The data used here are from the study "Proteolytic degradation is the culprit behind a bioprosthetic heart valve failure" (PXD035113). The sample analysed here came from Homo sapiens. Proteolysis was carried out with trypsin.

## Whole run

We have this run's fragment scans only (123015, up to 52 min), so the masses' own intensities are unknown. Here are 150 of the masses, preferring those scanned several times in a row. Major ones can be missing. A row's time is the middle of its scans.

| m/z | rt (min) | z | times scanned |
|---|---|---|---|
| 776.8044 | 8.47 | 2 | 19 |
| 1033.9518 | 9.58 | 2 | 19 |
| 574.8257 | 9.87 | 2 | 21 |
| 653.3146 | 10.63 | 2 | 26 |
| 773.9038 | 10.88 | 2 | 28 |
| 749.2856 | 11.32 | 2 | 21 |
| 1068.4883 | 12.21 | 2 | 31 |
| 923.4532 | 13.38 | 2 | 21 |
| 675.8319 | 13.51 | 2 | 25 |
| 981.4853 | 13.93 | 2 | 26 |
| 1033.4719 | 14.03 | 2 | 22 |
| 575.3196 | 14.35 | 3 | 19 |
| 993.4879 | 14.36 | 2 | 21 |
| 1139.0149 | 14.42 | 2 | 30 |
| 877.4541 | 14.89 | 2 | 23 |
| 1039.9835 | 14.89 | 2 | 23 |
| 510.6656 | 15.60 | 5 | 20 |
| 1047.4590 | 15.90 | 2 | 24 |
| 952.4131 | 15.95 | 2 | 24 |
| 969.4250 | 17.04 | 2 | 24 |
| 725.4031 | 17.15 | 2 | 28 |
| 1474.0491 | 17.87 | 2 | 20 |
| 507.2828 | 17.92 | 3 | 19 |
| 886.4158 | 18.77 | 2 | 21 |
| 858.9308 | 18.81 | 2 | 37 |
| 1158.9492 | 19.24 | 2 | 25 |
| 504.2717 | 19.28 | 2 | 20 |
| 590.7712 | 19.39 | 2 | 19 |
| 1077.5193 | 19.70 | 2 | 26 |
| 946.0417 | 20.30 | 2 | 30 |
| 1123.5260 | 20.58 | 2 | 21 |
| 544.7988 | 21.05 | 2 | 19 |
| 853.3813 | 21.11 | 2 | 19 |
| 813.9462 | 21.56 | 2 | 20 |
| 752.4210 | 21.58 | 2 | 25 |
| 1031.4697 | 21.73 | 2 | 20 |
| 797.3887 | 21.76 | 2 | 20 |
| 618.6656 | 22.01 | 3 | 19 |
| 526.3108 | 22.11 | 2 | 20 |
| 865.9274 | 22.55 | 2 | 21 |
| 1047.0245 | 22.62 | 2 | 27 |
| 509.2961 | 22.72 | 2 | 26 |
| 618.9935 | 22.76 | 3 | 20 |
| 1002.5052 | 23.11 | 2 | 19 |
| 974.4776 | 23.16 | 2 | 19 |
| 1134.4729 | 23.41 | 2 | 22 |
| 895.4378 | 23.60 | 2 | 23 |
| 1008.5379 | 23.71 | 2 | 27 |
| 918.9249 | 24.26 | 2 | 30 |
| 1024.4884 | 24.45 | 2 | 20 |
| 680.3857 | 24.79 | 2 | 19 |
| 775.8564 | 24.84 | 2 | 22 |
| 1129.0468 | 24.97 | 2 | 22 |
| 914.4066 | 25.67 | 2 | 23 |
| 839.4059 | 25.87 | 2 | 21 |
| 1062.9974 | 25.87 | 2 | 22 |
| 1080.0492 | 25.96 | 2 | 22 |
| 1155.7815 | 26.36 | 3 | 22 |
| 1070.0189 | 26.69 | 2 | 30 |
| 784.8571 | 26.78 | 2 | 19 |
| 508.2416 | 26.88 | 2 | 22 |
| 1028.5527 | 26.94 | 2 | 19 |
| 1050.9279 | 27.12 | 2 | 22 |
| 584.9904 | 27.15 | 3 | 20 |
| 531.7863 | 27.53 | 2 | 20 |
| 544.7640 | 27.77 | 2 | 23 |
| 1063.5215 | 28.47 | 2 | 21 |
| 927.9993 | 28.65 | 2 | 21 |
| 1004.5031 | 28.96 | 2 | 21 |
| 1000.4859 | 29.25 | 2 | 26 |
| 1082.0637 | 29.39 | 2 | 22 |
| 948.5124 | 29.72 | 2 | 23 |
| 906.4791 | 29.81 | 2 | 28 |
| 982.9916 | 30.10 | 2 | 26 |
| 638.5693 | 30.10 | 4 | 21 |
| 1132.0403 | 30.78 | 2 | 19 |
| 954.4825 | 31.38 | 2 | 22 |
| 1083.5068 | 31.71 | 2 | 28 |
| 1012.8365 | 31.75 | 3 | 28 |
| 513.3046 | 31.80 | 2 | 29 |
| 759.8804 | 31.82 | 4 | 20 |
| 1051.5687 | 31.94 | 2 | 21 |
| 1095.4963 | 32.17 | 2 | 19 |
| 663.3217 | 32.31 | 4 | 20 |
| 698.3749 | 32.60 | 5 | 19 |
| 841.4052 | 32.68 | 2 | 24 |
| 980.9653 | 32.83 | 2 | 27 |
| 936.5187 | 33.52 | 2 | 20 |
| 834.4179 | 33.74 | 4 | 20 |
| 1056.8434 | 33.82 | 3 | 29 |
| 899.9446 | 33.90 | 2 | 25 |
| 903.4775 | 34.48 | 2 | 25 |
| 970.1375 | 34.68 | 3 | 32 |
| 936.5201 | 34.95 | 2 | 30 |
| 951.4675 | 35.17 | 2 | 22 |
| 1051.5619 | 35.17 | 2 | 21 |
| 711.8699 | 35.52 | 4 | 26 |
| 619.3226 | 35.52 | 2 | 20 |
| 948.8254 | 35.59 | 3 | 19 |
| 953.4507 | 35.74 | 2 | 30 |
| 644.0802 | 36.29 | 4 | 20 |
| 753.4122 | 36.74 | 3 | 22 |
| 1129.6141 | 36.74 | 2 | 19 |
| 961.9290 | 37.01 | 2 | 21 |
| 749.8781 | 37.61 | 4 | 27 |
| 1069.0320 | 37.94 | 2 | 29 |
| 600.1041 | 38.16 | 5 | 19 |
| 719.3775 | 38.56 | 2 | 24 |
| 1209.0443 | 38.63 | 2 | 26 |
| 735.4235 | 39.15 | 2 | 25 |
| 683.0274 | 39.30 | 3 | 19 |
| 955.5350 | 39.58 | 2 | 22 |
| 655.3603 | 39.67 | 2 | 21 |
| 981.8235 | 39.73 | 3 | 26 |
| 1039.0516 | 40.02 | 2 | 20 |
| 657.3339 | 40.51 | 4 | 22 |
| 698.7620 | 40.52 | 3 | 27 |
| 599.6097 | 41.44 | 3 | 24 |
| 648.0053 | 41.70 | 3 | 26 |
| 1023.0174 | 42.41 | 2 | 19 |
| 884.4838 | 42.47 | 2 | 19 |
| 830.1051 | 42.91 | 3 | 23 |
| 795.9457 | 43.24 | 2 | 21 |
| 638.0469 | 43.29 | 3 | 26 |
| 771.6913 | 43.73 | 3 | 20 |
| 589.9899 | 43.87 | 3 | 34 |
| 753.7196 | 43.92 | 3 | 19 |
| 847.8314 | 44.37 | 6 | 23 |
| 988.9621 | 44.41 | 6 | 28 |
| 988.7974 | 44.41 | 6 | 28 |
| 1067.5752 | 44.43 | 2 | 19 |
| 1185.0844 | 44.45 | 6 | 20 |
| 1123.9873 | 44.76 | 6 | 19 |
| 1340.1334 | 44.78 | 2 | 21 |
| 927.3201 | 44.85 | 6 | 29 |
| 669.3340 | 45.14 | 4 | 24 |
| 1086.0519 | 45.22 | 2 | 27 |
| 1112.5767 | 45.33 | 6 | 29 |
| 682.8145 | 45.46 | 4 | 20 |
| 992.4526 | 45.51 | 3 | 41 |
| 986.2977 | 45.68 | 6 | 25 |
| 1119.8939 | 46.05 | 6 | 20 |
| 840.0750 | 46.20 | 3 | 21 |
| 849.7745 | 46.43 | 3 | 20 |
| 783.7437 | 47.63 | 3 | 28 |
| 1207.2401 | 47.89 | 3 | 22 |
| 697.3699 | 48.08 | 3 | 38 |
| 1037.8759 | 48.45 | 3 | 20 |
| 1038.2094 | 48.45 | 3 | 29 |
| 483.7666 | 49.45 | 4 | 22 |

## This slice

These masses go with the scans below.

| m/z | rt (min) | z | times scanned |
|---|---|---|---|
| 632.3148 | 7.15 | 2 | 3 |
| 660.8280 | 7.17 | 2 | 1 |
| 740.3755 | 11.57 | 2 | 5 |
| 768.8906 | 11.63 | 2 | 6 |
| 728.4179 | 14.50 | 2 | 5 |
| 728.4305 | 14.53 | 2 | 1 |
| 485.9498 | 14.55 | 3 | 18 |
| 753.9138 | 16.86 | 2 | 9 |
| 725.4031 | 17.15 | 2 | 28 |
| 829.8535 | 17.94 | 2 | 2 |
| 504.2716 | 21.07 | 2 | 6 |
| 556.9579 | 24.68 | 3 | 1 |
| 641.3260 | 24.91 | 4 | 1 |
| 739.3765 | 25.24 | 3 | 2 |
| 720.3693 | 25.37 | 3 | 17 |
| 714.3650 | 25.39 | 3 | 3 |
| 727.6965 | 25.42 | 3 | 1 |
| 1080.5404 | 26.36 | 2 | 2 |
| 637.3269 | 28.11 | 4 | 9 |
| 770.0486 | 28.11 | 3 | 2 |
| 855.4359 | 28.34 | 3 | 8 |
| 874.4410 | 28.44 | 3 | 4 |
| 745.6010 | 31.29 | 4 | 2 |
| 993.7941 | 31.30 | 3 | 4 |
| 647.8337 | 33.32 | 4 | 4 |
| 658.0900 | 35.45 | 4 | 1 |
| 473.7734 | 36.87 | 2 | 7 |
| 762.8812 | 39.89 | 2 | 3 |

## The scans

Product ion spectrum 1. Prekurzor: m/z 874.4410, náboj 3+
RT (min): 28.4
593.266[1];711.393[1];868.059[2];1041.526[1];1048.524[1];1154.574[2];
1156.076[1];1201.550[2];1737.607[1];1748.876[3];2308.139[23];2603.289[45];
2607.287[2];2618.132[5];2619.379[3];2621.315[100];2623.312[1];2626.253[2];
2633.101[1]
Top hit: [Carbamidomethyl]-QKPDGVFQEDAPVIHQEMIGGLR
Certainty: long shot
Other contenders: QK[Carbamidomethyl]PDGVFQEDAPVIHQEMIGGLR [long shot]
Same sequence; the site is what is uncertain.
Matched peaks (best match): 2621.315 p, 2308.139 y21, 1154.574 y21++, 1201.550 b10, 1048.524 y19++

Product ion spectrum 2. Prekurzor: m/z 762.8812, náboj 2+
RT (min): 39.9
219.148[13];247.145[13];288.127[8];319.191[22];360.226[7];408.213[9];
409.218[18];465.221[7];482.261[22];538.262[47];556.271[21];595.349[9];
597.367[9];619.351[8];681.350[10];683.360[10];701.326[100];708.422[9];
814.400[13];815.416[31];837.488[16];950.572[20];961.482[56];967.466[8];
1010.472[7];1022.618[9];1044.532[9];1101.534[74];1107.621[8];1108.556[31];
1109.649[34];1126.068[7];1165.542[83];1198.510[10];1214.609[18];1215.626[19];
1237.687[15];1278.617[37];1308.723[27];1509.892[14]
Top hit: VFLGM[Oxidation]FLYEYAR
Certainty: near certain
Matched peaks: 701.326 y5, 1165.542 y9, 1101.534 y9-CH4SO, 961.482 y7, 538.262 y4, 1278.617 y10, 409.218 y3, 219.148 a2, 247.145 b2, 814.400 y6, 360.226 b3

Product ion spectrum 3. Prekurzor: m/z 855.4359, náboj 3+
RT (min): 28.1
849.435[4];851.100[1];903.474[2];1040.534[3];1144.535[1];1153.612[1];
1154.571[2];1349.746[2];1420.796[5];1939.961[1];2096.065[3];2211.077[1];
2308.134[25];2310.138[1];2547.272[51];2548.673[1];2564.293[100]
Top hit: QKPDGVFQEDAPVIHQEMIGGLR
Certainty: very likely
Matched peaks: 2564.293 p, 2308.134 y21, 1420.796 y13, 849.435 p-H2O+++, 1040.534 y9, 2096.065 y19, 1349.746 y12, 1154.571 y21++, 903.474 y8, 1939.961 y17, 1144.535 b10, 1153.612 y10, 2211.077 y20

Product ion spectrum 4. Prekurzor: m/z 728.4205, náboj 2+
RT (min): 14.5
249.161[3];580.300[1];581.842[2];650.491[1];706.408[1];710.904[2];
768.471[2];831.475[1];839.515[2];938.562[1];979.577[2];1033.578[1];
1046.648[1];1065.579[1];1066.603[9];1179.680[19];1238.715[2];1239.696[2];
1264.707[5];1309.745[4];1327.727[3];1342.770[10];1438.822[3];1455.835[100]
Top hit: LYLLLLSYSDKK
Certainty: toss-up
Matched peaks: 1455.835 p, 1179.680 y10, 1342.770 y11, 1066.603 b9, 1309.745 b11, 249.161 a2, 581.842 y10-NH3++, 979.577 b8

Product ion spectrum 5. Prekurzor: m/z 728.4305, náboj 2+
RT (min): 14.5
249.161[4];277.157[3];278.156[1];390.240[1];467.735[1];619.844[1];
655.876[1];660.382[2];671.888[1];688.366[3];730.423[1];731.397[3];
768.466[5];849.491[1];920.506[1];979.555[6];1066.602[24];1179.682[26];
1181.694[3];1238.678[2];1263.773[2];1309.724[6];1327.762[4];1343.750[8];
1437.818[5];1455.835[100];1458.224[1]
Top hit: LYLLLLSYSDKK
Certainty: toss-up
Matched peaks: 1455.835 p, 1179.682 y10, 1066.602 b9, 1309.724 b11, 249.161 a2, 277.157 b2, 390.240 b3, 671.888 y11++

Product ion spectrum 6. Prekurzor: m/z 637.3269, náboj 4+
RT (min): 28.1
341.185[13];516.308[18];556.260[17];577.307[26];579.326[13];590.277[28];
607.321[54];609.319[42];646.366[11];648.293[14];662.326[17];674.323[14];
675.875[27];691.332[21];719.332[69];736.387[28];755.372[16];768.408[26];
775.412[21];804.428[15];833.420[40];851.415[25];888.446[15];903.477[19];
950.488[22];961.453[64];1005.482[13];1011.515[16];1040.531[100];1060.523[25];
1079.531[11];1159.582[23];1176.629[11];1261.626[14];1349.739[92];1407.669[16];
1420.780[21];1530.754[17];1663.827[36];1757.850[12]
Top hit: QKPDGVFQE[Dehydrated]DAPVIHQEMIGGLR
Certainty: long shot
Other contenders: QKPD[Dehydrated]GVFQEDAPVIHQEMIGGLR [long shot]
Same sequence; the site is what is uncertain.
Matched peaks (best match): 1040.531 y9, 1349.739 y12, 607.321 b6-H2O, 590.277 b11-H2O++, 768.408 y14++, 577.307 y10++, 775.412 y7, 1420.780 y13, 903.477 y8, 755.372 b7-NH3, 341.185 int. KPD, 1757.850 y16-NH3, 646.366 y6

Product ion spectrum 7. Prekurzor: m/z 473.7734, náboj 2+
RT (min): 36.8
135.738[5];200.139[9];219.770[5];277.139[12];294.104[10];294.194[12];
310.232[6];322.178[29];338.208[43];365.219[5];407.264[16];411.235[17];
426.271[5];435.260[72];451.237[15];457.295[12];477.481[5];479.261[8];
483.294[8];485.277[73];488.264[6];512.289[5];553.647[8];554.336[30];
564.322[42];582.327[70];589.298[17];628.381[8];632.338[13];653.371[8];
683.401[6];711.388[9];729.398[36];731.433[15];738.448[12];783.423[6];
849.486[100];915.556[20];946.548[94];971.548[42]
Top hit: PGLSINFAK
Certainty: likely
Other contenders: PAQALTFAK [long shot]
The fragments do not clearly separate these candidates.
Matched peaks (best match): 849.486 y8, 582.327 b6, 564.322 b6-H2O, 729.398 b7, 554.336 a6, 711.388 b7-H2O, 200.139 y2-H2O, 479.261 y4, 365.219 y3

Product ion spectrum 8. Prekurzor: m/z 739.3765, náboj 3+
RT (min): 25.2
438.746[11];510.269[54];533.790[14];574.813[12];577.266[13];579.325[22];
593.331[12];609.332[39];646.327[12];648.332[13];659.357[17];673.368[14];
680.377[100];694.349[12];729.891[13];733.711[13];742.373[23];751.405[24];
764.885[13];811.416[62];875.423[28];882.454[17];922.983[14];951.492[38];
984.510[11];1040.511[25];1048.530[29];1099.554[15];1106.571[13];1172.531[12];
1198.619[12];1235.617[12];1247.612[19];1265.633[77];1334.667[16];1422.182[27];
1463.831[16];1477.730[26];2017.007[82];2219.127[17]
Top hit: [Carbamidomethyl]-AEATTLHVAPQGTAMAVSTFR
Certainty: long shot
Other contenders: AEATTLH[Carbamidomethyl]VAPQGTAMAVSTFR [long shot]
Same sequence; the site is what is uncertain.
Matched peaks (best match): 680.377 y6, 1265.633 y12, 811.416 y7, 510.269 y4, 609.332 y5, 951.492 b9, 1048.530 b10, 1040.511 y10, 1247.612 y12-H2O, 882.454 y8, 1334.667 b13, 733.711 p-NH3+++, 694.349 b14-H2O++

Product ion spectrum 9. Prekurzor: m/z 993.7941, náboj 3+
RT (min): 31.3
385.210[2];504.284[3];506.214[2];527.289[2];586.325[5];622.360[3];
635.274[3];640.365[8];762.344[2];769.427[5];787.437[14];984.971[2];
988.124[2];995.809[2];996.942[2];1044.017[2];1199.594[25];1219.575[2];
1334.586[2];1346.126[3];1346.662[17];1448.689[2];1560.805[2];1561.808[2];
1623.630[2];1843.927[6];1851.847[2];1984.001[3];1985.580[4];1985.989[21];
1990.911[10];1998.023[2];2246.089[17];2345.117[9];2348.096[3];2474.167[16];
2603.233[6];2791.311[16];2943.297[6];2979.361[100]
Top hit: TSTSEEVC[Carbamidomethyl]SFYLKIDTQDIEASHYR
Certainty: very likely
Matched peaks: 2979.361 p, 2246.089 y18, 2791.311 y23, 2474.167 y20, 2345.117 y19, 2603.233 y21, 1219.575 y10, 1334.586 y11, 506.214 b5, 762.344 y6, 988.124 p-NH3+++
Probable co-eluting peptide: AAPSVTLFPPSSEELQANK, charge 2, m/z 993.51; its peaks: 640.365 b7, 787.437 b8, 1199.594 y11, 1346.662 y12, 1560.805 y14

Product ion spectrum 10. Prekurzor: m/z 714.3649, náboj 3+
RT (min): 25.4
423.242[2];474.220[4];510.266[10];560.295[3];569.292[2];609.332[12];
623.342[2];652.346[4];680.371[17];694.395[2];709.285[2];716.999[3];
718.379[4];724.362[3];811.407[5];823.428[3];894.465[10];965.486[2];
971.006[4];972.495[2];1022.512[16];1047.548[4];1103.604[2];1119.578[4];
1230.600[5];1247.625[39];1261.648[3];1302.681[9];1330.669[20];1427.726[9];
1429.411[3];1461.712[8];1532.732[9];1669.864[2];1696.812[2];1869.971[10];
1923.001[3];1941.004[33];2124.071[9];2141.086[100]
Top hit: AEATTLHVAPQGT[Dehydrated]AMAVSTFR
Certainty: very likely
Matched peaks: 2141.086 p, 1247.625 y12, 1941.004 y19, 1330.669 b14, 680.371 y6, 1022.512 y10, 609.332 y5, 1869.971 y18, 894.465 b9, 510.266 y4, 1302.681 a14, 1532.732 b16, 1461.712 b15, 811.407 y7, 1230.600 y12-NH3, 1119.578 b11, 971.006 y19++, 474.220 b5, 823.428 b8, 560.295 b11++, 1923.001 y19-H2O, 724.362 b7, 423.242 y3, 965.486 y9, 569.292 b6-H2O

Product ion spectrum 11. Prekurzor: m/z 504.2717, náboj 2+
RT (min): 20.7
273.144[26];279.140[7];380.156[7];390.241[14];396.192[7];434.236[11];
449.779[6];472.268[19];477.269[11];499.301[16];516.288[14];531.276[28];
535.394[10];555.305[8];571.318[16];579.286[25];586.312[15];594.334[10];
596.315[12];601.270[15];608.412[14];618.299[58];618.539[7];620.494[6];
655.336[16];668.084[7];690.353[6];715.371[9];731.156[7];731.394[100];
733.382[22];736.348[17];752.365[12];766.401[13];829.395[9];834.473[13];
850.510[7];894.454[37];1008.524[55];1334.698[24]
Top hit: IYISGMAPR
Certainty: near certain
Matched peaks: 731.394 y7, 618.299 y6, 894.454 y8, 531.276 y5, 601.270 y6-NH3, 390.241 b3, 516.288 b5-H2O, 477.269 b4

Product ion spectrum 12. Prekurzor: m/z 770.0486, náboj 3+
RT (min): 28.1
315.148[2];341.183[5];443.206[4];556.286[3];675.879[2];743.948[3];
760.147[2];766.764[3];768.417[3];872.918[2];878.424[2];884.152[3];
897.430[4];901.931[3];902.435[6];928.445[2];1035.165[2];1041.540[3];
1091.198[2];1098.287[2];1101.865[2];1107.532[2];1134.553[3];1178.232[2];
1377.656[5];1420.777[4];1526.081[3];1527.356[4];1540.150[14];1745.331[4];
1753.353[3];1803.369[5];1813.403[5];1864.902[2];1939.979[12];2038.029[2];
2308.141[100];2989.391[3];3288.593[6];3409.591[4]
Top hit: PDGVFQEDAPVIHQEMIGGLR
Certainty: toss-up
Matched peaks: 2308.141 p, 1939.979 y17, 1420.777 y13, 768.417 y14++

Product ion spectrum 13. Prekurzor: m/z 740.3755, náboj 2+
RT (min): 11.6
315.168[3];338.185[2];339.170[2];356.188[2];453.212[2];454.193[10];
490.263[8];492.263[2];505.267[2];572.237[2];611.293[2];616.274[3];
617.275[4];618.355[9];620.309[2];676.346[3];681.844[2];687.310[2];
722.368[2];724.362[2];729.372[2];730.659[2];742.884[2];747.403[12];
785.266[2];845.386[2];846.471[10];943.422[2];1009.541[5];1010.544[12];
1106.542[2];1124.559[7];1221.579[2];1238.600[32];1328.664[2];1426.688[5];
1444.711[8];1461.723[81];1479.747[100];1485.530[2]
Top hit: QINDYVEKGTQGK
Certainty: near certain
Matched peaks: 1479.747 p, 1238.600 y11, 747.403 y7, 454.193 b4-NH3, 846.471 y8, 618.355 y6, 490.263 y5, 1124.559 y10, 1009.541 y9, 676.346 y12++, 616.274 b5-H2O, 315.168 y3-NH3, 338.185 b3-H2O, 1221.579 y11-NH3, 505.267 y9++, 453.212 b4-H2O, 356.188 b3, 339.170 b3-NH3, 1106.542 y10-H2O, 611.293 y11-NH3++

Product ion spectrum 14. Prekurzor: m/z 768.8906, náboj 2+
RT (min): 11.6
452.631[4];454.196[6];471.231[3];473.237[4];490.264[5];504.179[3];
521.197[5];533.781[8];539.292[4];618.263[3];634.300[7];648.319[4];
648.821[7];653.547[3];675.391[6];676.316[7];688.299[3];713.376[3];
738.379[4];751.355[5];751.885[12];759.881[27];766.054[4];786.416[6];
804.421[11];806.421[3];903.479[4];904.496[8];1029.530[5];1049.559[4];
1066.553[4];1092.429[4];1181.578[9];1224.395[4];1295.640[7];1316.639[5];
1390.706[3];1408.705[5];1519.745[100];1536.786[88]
Relative to scan 13, this peptide measures about 57.03 Da heavier. Recurring here: scan 13's y5. Moved by the same mass, divided by the ion's charge: that scan's y6 to 675.391, y7 to 804.421, y9 to 1066.553, y9++ to 533.781, y10 to 1181.578.
Top hit: QINDYVEK[Carbamidomethyl]GTQGK
Certainty: likely
Matched peaks: 759.881 p-H2O++, 804.421 y7, 1181.578 y10, 533.781 y9++, 1295.640 y11, 454.196 b4-NH3, 786.416 y7-H2O, 675.391 y6, 1408.705 y12, 490.264 y5, 1066.553 y9, 473.237 y5-NH3, 648.319 y11++, 903.479 y8, 1390.706 y12-H2O

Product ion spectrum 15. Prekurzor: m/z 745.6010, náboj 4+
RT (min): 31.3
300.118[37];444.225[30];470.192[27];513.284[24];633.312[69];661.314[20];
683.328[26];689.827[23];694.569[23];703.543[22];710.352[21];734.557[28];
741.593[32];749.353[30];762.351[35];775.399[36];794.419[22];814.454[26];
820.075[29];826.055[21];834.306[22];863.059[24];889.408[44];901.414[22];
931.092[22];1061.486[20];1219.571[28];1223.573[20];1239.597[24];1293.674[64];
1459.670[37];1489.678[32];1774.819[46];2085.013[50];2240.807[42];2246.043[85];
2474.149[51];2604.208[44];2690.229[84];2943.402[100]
The same neutral mass as scan 9, in a different charge state and at about the same time. The peaks in common include that scan's y6, y10, y18 and y20.
Top hit: TSTSEEVC[Carbamidomethyl]SFYLKIDTQDIEASHYR
Certainty: very likely
Matched peaks: 2246.043 y18, 2690.229 y22, 633.312 y5, 2474.149 y20, 762.351 y6, 749.353 y18+++, 1219.571 y10, 931.092 y23+++

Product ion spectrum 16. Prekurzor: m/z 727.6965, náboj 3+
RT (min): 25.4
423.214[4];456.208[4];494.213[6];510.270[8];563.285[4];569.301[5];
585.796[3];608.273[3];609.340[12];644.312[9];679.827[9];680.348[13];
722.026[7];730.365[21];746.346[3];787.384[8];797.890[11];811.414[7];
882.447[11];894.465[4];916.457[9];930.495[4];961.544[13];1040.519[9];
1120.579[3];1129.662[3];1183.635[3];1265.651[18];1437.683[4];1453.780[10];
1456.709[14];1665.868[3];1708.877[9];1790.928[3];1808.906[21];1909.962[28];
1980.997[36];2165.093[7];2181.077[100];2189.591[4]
Top hit: no reliable match

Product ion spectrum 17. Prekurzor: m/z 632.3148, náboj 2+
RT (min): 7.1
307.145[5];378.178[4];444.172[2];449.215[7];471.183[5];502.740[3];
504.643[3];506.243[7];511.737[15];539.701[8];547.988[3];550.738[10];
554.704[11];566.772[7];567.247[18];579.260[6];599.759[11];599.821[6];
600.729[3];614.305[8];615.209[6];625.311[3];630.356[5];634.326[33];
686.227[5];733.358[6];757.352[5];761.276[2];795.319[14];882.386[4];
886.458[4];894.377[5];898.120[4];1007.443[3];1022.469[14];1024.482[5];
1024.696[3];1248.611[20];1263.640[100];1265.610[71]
Top hit: IQKVC[Carbamidomethyl]EGAAC[Carbamidomethyl]K
Certainty: near certain
Matched peaks: 567.247 y10-NH3++, 511.737 y9++, 795.319 y7, 1022.469 y9, 550.738 b10-NH3++, 566.772 y10-H2O++, 506.243 y5, 449.215 y4, 307.145 y2, 894.377 y8, 378.178 y3, 886.458 b8, 502.740 y9-H2O++

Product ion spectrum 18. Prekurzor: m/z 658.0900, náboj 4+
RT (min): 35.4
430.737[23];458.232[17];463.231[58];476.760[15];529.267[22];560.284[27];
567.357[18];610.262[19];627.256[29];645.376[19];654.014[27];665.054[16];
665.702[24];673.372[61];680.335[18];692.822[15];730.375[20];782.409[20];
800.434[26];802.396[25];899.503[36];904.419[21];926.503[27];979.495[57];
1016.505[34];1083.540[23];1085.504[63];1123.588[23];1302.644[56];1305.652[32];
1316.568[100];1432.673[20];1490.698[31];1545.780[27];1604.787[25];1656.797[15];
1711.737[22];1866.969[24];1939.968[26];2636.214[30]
Top hit: [Carbamidomethyl]-KYNPIPSVQLMGNGFHFLAGEPR
Certainty: long shot
Other contenders: K[Carbamidomethyl]YNPIPSVQLMGNGFHFLAGEPR [long shot]
Same sequence; the site is what is uncertain.
Matched peaks (best match): 673.372 b5, 463.231 b3, 560.284 b4, 1545.780 y14, 1939.968 y18-NH3, 529.267 y5, 1432.673 y13, 645.376 a5, 458.232 y4, 1656.797 y15-NH3

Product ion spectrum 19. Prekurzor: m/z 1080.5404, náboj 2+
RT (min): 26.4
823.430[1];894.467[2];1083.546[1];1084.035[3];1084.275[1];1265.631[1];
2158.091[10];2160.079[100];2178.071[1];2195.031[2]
Top hit: AEATTLHVAPQGTAMAVSTFR as its M+1 isotope
Certainty: toss-up
Other contenders: AEATTLHVAPQ[Deamidated]GTAMAVSTFR [long shot]
Deamidation and a 13C precursor both add about 1 Da.
Matched peaks (best match): 894.467 b9, 823.430 b8, 1265.631 y12

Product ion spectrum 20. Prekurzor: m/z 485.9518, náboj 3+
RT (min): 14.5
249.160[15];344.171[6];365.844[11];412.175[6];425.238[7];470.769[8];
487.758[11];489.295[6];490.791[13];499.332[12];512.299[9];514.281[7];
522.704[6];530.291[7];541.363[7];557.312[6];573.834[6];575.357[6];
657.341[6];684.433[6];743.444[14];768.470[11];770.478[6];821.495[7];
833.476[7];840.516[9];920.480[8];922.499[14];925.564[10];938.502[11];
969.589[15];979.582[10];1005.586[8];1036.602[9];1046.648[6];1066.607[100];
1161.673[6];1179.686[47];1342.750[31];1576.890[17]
Top hit: no confident match

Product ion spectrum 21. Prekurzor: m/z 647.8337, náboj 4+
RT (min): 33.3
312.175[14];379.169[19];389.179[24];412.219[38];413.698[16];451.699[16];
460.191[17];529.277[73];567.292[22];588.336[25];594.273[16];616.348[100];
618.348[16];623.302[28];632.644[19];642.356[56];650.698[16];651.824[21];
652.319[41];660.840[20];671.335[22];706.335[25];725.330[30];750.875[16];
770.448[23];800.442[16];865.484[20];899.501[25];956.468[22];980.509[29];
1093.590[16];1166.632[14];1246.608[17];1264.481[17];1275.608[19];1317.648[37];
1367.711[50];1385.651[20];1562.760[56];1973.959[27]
Top hit: KYNPIPSVQLM[Oxidation]GNGFHFLAGEPR
Certainty: toss-up
Matched peaks: 616.348 b5, 529.277 y5, 642.356 y6, 412.219 int. PSVQ, 899.501 b8, 389.179 b3-NH3, 800.442 b7

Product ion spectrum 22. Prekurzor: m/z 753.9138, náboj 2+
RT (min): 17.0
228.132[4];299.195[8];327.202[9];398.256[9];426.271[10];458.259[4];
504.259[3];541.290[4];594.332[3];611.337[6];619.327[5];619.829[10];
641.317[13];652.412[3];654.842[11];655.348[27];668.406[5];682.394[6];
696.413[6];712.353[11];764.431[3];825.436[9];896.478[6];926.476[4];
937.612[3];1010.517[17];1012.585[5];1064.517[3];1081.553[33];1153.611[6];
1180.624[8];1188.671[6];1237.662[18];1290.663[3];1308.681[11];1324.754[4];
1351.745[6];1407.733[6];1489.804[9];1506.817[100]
Top hit: VVAGVANALAHK[Carbamidomethyl]YH
Certainty: toss-up
Other contenders: VVAGVANALAH[Carbamidomethyl]KYH [long shot]
Same sequence; the site is what is uncertain.
Matched peaks (best match): 1506.817 p, 1081.553 y9, 1237.662 y11, 1010.517 y8, 641.317 y4, 1308.681 y12, 654.842 y12++, 712.353 y5, 426.271 b5, 825.436 y6, 327.202 b4, 1180.624 y10, 896.478 y7, 682.394 b8, 1351.745 b13, 1407.733 y13, 1188.671 b12, 619.327 y11++, 541.290 y9++, 228.132 int. VAG, 594.332 b7-NH3, 504.259 y3, 1064.517 y9-NH3

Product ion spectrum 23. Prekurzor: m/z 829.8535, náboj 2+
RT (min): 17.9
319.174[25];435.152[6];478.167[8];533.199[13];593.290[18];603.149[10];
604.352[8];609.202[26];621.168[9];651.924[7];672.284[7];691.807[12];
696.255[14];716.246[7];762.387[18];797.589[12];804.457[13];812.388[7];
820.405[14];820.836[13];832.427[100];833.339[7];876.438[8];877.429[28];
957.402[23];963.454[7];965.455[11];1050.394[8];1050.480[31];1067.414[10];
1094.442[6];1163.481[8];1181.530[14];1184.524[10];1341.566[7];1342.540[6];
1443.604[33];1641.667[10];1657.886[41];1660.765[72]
Top hit: TDTC[Carbamidomethyl]MSSNGLLC[Carbamidomethyl]SGR
Certainty: near certain
Matched peaks: 1050.480 y10, 609.202 b5, 319.174 y3, 762.387 y7, 1181.530 y11, 820.836 p-H2O++, 1067.414 b10, 876.438 y8, 478.167 b4, 1050.394 b10-NH3, 1163.481 b11-NH3, 1341.566 y12, 963.454 y9

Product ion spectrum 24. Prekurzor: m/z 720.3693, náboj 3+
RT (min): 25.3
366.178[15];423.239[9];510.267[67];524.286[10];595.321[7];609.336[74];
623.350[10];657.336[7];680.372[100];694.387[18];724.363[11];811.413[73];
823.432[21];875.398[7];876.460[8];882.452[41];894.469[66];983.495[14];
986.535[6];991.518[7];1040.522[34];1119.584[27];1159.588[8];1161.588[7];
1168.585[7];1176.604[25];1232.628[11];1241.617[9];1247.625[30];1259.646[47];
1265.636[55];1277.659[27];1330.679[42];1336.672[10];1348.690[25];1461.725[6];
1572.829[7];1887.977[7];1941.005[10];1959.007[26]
Compared with scan 10, the neutral mass is about 18.01 Da heavier. The peaks in common include scan 10's b8, b9, b11, y3, y4, y5, y6 and y7. Moved by the same mass: scan 10's b14 to 1348.690, y9 to 983.495, y10 to 1040.522, y12 to 1265.636, y18 to 1887.977.
Top hit: AEATTLHVAPQGTAMAVSTFR
Certainty: near certain
Matched peaks: 680.372 y6, 609.336 y5, 811.413 y7, 510.267 y4, 894.469 b9, 1265.636 y12, 1259.646 b13-H2O, 1330.679 b14-H2O, 882.452 y8, 1040.522 y10, 1247.625 y12-H2O, 1119.584 b11, 1277.659 b13, 1959.007 y19, 1348.690 b14, 1176.604 b12, 823.432 b8, 983.495 y9, 724.363 b7, 1336.672 y13, 1941.005 y19-H2O, 423.239 y3, 1159.588 b12-NH3, 876.460 b9-H2O, 991.518 b10, 1887.977 y18, 1168.585 y11, 1461.725 b15-H2O

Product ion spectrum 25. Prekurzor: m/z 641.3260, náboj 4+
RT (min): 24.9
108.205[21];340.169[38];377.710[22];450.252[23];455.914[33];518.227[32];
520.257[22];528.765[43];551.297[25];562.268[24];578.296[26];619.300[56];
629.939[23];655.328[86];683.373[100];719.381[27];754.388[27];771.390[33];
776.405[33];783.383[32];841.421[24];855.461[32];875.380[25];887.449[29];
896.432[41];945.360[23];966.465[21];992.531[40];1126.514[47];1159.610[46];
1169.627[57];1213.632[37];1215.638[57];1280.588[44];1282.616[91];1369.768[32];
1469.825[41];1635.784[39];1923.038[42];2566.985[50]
Top hit: QKPDGVFQE[Dehydrated]DAPVIHQEM[Oxidation]IGGLR
Certainty: long shot
Other contenders: QKPD[Dehydrated]GVFQEDAPVIHQEM[Oxidation]IGGLR [long shot]
Same sequence; the site is what is uncertain.
Matched peaks (best match): 683.373 y12++, 1169.627 y10, 1126.514 b10, 528.765 y9++, 992.531 y9-CH4SO, 455.914 y12+++, 776.405 y14++, 518.227 int. QEM[Oxidation]I, 887.449 y16-NH3++, 754.388 b7-H2O, 520.257 y9-NH3++

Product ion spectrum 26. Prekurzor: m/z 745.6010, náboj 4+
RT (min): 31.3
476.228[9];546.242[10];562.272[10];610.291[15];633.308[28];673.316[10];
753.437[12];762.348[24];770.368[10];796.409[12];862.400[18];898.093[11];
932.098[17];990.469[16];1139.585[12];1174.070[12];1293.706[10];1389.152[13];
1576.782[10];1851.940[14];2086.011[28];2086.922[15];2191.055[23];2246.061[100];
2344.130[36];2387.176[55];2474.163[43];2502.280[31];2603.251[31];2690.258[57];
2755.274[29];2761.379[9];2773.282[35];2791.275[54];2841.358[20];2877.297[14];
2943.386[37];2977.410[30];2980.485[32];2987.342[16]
The same precursor as scan 15 and at about the same time. Recurring here: that scan's y5, y6, y18, y20 and y22.
Top hit: TSTSEEVC[Carbamidomethyl]SFYLKIDTQDIEASHYR
Certainty: near certain
Matched peaks: 2246.061 y18, 2690.258 y22, 2791.275 y23, 2474.163 y20, 2773.282 y23-H2O, 2603.251 y21, 2086.011 y17, 633.308 y5, 762.348 y6, 990.469 y8, 2086.922 b18-H2O, 610.291 y10++, 1851.940 y15, 562.272 y4, 673.316 y22++++

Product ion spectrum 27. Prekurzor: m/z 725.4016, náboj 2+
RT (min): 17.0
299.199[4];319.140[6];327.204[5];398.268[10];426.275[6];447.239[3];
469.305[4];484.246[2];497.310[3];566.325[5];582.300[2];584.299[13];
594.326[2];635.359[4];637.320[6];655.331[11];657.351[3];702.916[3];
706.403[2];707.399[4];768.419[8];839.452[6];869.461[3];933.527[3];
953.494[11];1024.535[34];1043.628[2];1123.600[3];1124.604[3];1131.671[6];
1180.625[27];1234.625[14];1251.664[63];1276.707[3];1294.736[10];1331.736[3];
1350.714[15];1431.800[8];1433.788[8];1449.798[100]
Top hit: VVAGVANALAHKYH
Certainty: near certain
Matched peaks: 1449.798 p, 1251.664 y12, 1024.535 y9, 1180.625 y11, 1350.714 y13, 1234.625 y12-NH3, 584.299 y4, 953.494 y8, 655.331 y5, 1294.736 b13, 768.419 y6, 839.452 y7, 319.140 y2, 1131.671 b12, 426.275 b5, 566.325 b12++, 327.204 b4, 447.239 y3, 1124.604 y10 13C, 1276.707 b13-H2O, 497.310 b6, 1123.600 y10, 582.300 y11-NH3++, 594.326 b7-NH3

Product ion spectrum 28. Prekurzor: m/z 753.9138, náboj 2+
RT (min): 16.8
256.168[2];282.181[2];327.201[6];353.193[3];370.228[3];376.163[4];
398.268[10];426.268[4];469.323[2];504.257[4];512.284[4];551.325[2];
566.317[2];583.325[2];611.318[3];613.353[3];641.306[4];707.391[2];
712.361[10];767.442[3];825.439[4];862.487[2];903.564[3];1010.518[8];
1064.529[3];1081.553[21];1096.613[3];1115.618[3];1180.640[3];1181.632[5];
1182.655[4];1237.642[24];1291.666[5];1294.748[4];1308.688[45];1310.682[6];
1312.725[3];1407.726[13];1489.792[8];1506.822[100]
Against scan 27, this peptide measures about 57.02 Da heavier. Shared peaks include that scan's b4, b5 and b13. Moved by the same mass: that scan's y2 to 376.163, y3 to 504.257, y5 to 712.361, y6 to 825.439, y8 to 1010.518.
Top hit: VVAGVANALAHKYH[Carbamidomethyl]
Certainty: very likely
Matched peaks: 1506.822 p, 1308.688 y12, 1237.642 y11, 1081.553 y9, 1407.726 y13, 712.361 y5, 1010.518 y8, 327.201 b4, 1291.666 y12-NH3, 504.257 y3, 641.306 y4, 825.439 y6, 426.268 b5, 1294.748 b13, 376.163 y2, 1064.529 y9-NH3, 1180.640 y10, 256.168 int. ALA

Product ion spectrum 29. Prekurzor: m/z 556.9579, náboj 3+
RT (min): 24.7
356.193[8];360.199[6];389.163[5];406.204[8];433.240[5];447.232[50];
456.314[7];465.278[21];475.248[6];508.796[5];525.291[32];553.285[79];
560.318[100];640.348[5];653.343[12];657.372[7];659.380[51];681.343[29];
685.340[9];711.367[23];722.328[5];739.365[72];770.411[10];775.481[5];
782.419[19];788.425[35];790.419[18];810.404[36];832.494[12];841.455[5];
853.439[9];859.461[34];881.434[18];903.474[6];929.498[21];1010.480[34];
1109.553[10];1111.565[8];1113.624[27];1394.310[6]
Top hit: [Carbamidomethyl]-RGPGGAWAAEVISNAR
Certainty: toss-up
Matched peaks: 560.318 y5, 553.285 b6, 739.365 b7, 659.380 y6, 447.232 y4, 810.404 b8, 788.425 y7, 1010.480 b10, 859.461 y8, 525.291 a6, 711.367 a7, 881.434 b9, 1109.553 b11, 770.411 y7-H2O, 853.439 a9, 360.199 y3, 841.455 y8-H2O, 722.328 b7-NH3

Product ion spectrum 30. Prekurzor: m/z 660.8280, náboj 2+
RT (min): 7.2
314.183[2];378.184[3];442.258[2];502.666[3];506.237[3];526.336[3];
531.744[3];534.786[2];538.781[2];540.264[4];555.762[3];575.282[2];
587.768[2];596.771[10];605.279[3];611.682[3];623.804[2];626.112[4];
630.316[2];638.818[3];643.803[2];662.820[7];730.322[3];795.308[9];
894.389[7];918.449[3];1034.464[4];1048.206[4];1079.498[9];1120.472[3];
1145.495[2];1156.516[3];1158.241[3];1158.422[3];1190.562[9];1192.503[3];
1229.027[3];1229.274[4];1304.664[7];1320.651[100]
Against scan 17, this peptide measures about 57.03 Da heavier. The peaks in common include that scan's y3, y5, y7 and y8. Moved by the same mass: that scan's y9 to 1079.498.
Top hit: IQK[Carbamidomethyl]VC[Carbamidomethyl]EGAAC[Carbamidomethyl]K
Certainty: very likely
Matched peaks: 795.308 y7, 1079.498 y9, 894.389 y8, 1156.516 b10-H2O, 378.184 y3, 526.336 b4, 506.237 y5, 531.744 y9-NH3++, 587.768 b10++

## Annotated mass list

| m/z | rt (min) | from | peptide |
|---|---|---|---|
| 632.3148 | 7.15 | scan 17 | IQKVC[Carbamidomethyl]EGAAC[Carbamidomethyl]K |
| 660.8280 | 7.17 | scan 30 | IQK[Carbamidomethyl]VC[Carbamidomethyl]EGAAC[Carbamidomethyl]K |
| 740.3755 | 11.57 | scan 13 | QINDYVEKGTQGK |
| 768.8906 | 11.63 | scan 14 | QINDYVEK[Carbamidomethyl]GTQGK (uncertain) |
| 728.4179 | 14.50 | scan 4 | LYLLLLSYSDKK (uncertain) |
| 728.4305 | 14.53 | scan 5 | LYLLLLSYSDKK (only a guess) |
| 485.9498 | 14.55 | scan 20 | unlabelled |
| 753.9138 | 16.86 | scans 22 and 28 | VVAGVANALAHKYH[Carbamidomethyl] |
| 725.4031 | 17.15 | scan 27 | VVAGVANALAHKYH |
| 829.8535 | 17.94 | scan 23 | TDTC[Carbamidomethyl]MSSNGLLC[Carbamidomethyl]SGR |
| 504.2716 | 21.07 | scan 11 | IYISGMAPR |
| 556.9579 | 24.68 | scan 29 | [Carbamidomethyl]-RGPGGAWAAEVISNAR (uncertain) |
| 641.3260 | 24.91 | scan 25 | QKPDGVFQE[Dehydrated]DAPVIHQEM[Oxidation]IGGLR (only a guess) |
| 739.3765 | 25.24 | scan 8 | [Carbamidomethyl]-AEATTLHVAPQGTAMAVSTFR (only a guess) |
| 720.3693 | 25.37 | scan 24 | AEATTLHVAPQGTAMAVSTFR |
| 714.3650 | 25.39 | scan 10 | AEATTLHVAPQGT[Dehydrated]AMAVSTFR |
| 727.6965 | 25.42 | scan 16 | unlabelled |
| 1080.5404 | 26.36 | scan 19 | AEATTLHVAPQGTAMAVSTFR as its M+1 isotope (only a guess) |
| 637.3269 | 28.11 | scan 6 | QKPDGVFQE[Dehydrated]DAPVIHQEMIGGLR (only a guess) |
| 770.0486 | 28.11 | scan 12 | PDGVFQEDAPVIHQEMIGGLR (uncertain) |
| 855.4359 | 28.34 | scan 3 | QKPDGVFQEDAPVIHQEMIGGLR |
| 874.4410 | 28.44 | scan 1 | [Carbamidomethyl]-QKPDGVFQEDAPVIHQEMIGGLR (only a guess) |
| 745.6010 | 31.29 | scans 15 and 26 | TSTSEEVC[Carbamidomethyl]SFYLKIDTQDIEASHYR |
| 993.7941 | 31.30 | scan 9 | TSTSEEVC[Carbamidomethyl]SFYLKIDTQDIEASHYR |
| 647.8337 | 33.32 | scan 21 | KYNPIPSVQLM[Oxidation]GNGFHFLAGEPR (uncertain) |
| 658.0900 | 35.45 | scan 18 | [Carbamidomethyl]-KYNPIPSVQLMGNGFHFLAGEPR (only a guess) |
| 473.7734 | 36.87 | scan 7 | PGLSINFAK (uncertain) |
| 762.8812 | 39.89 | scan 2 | VFLGM[Oxidation]FLYEYAR |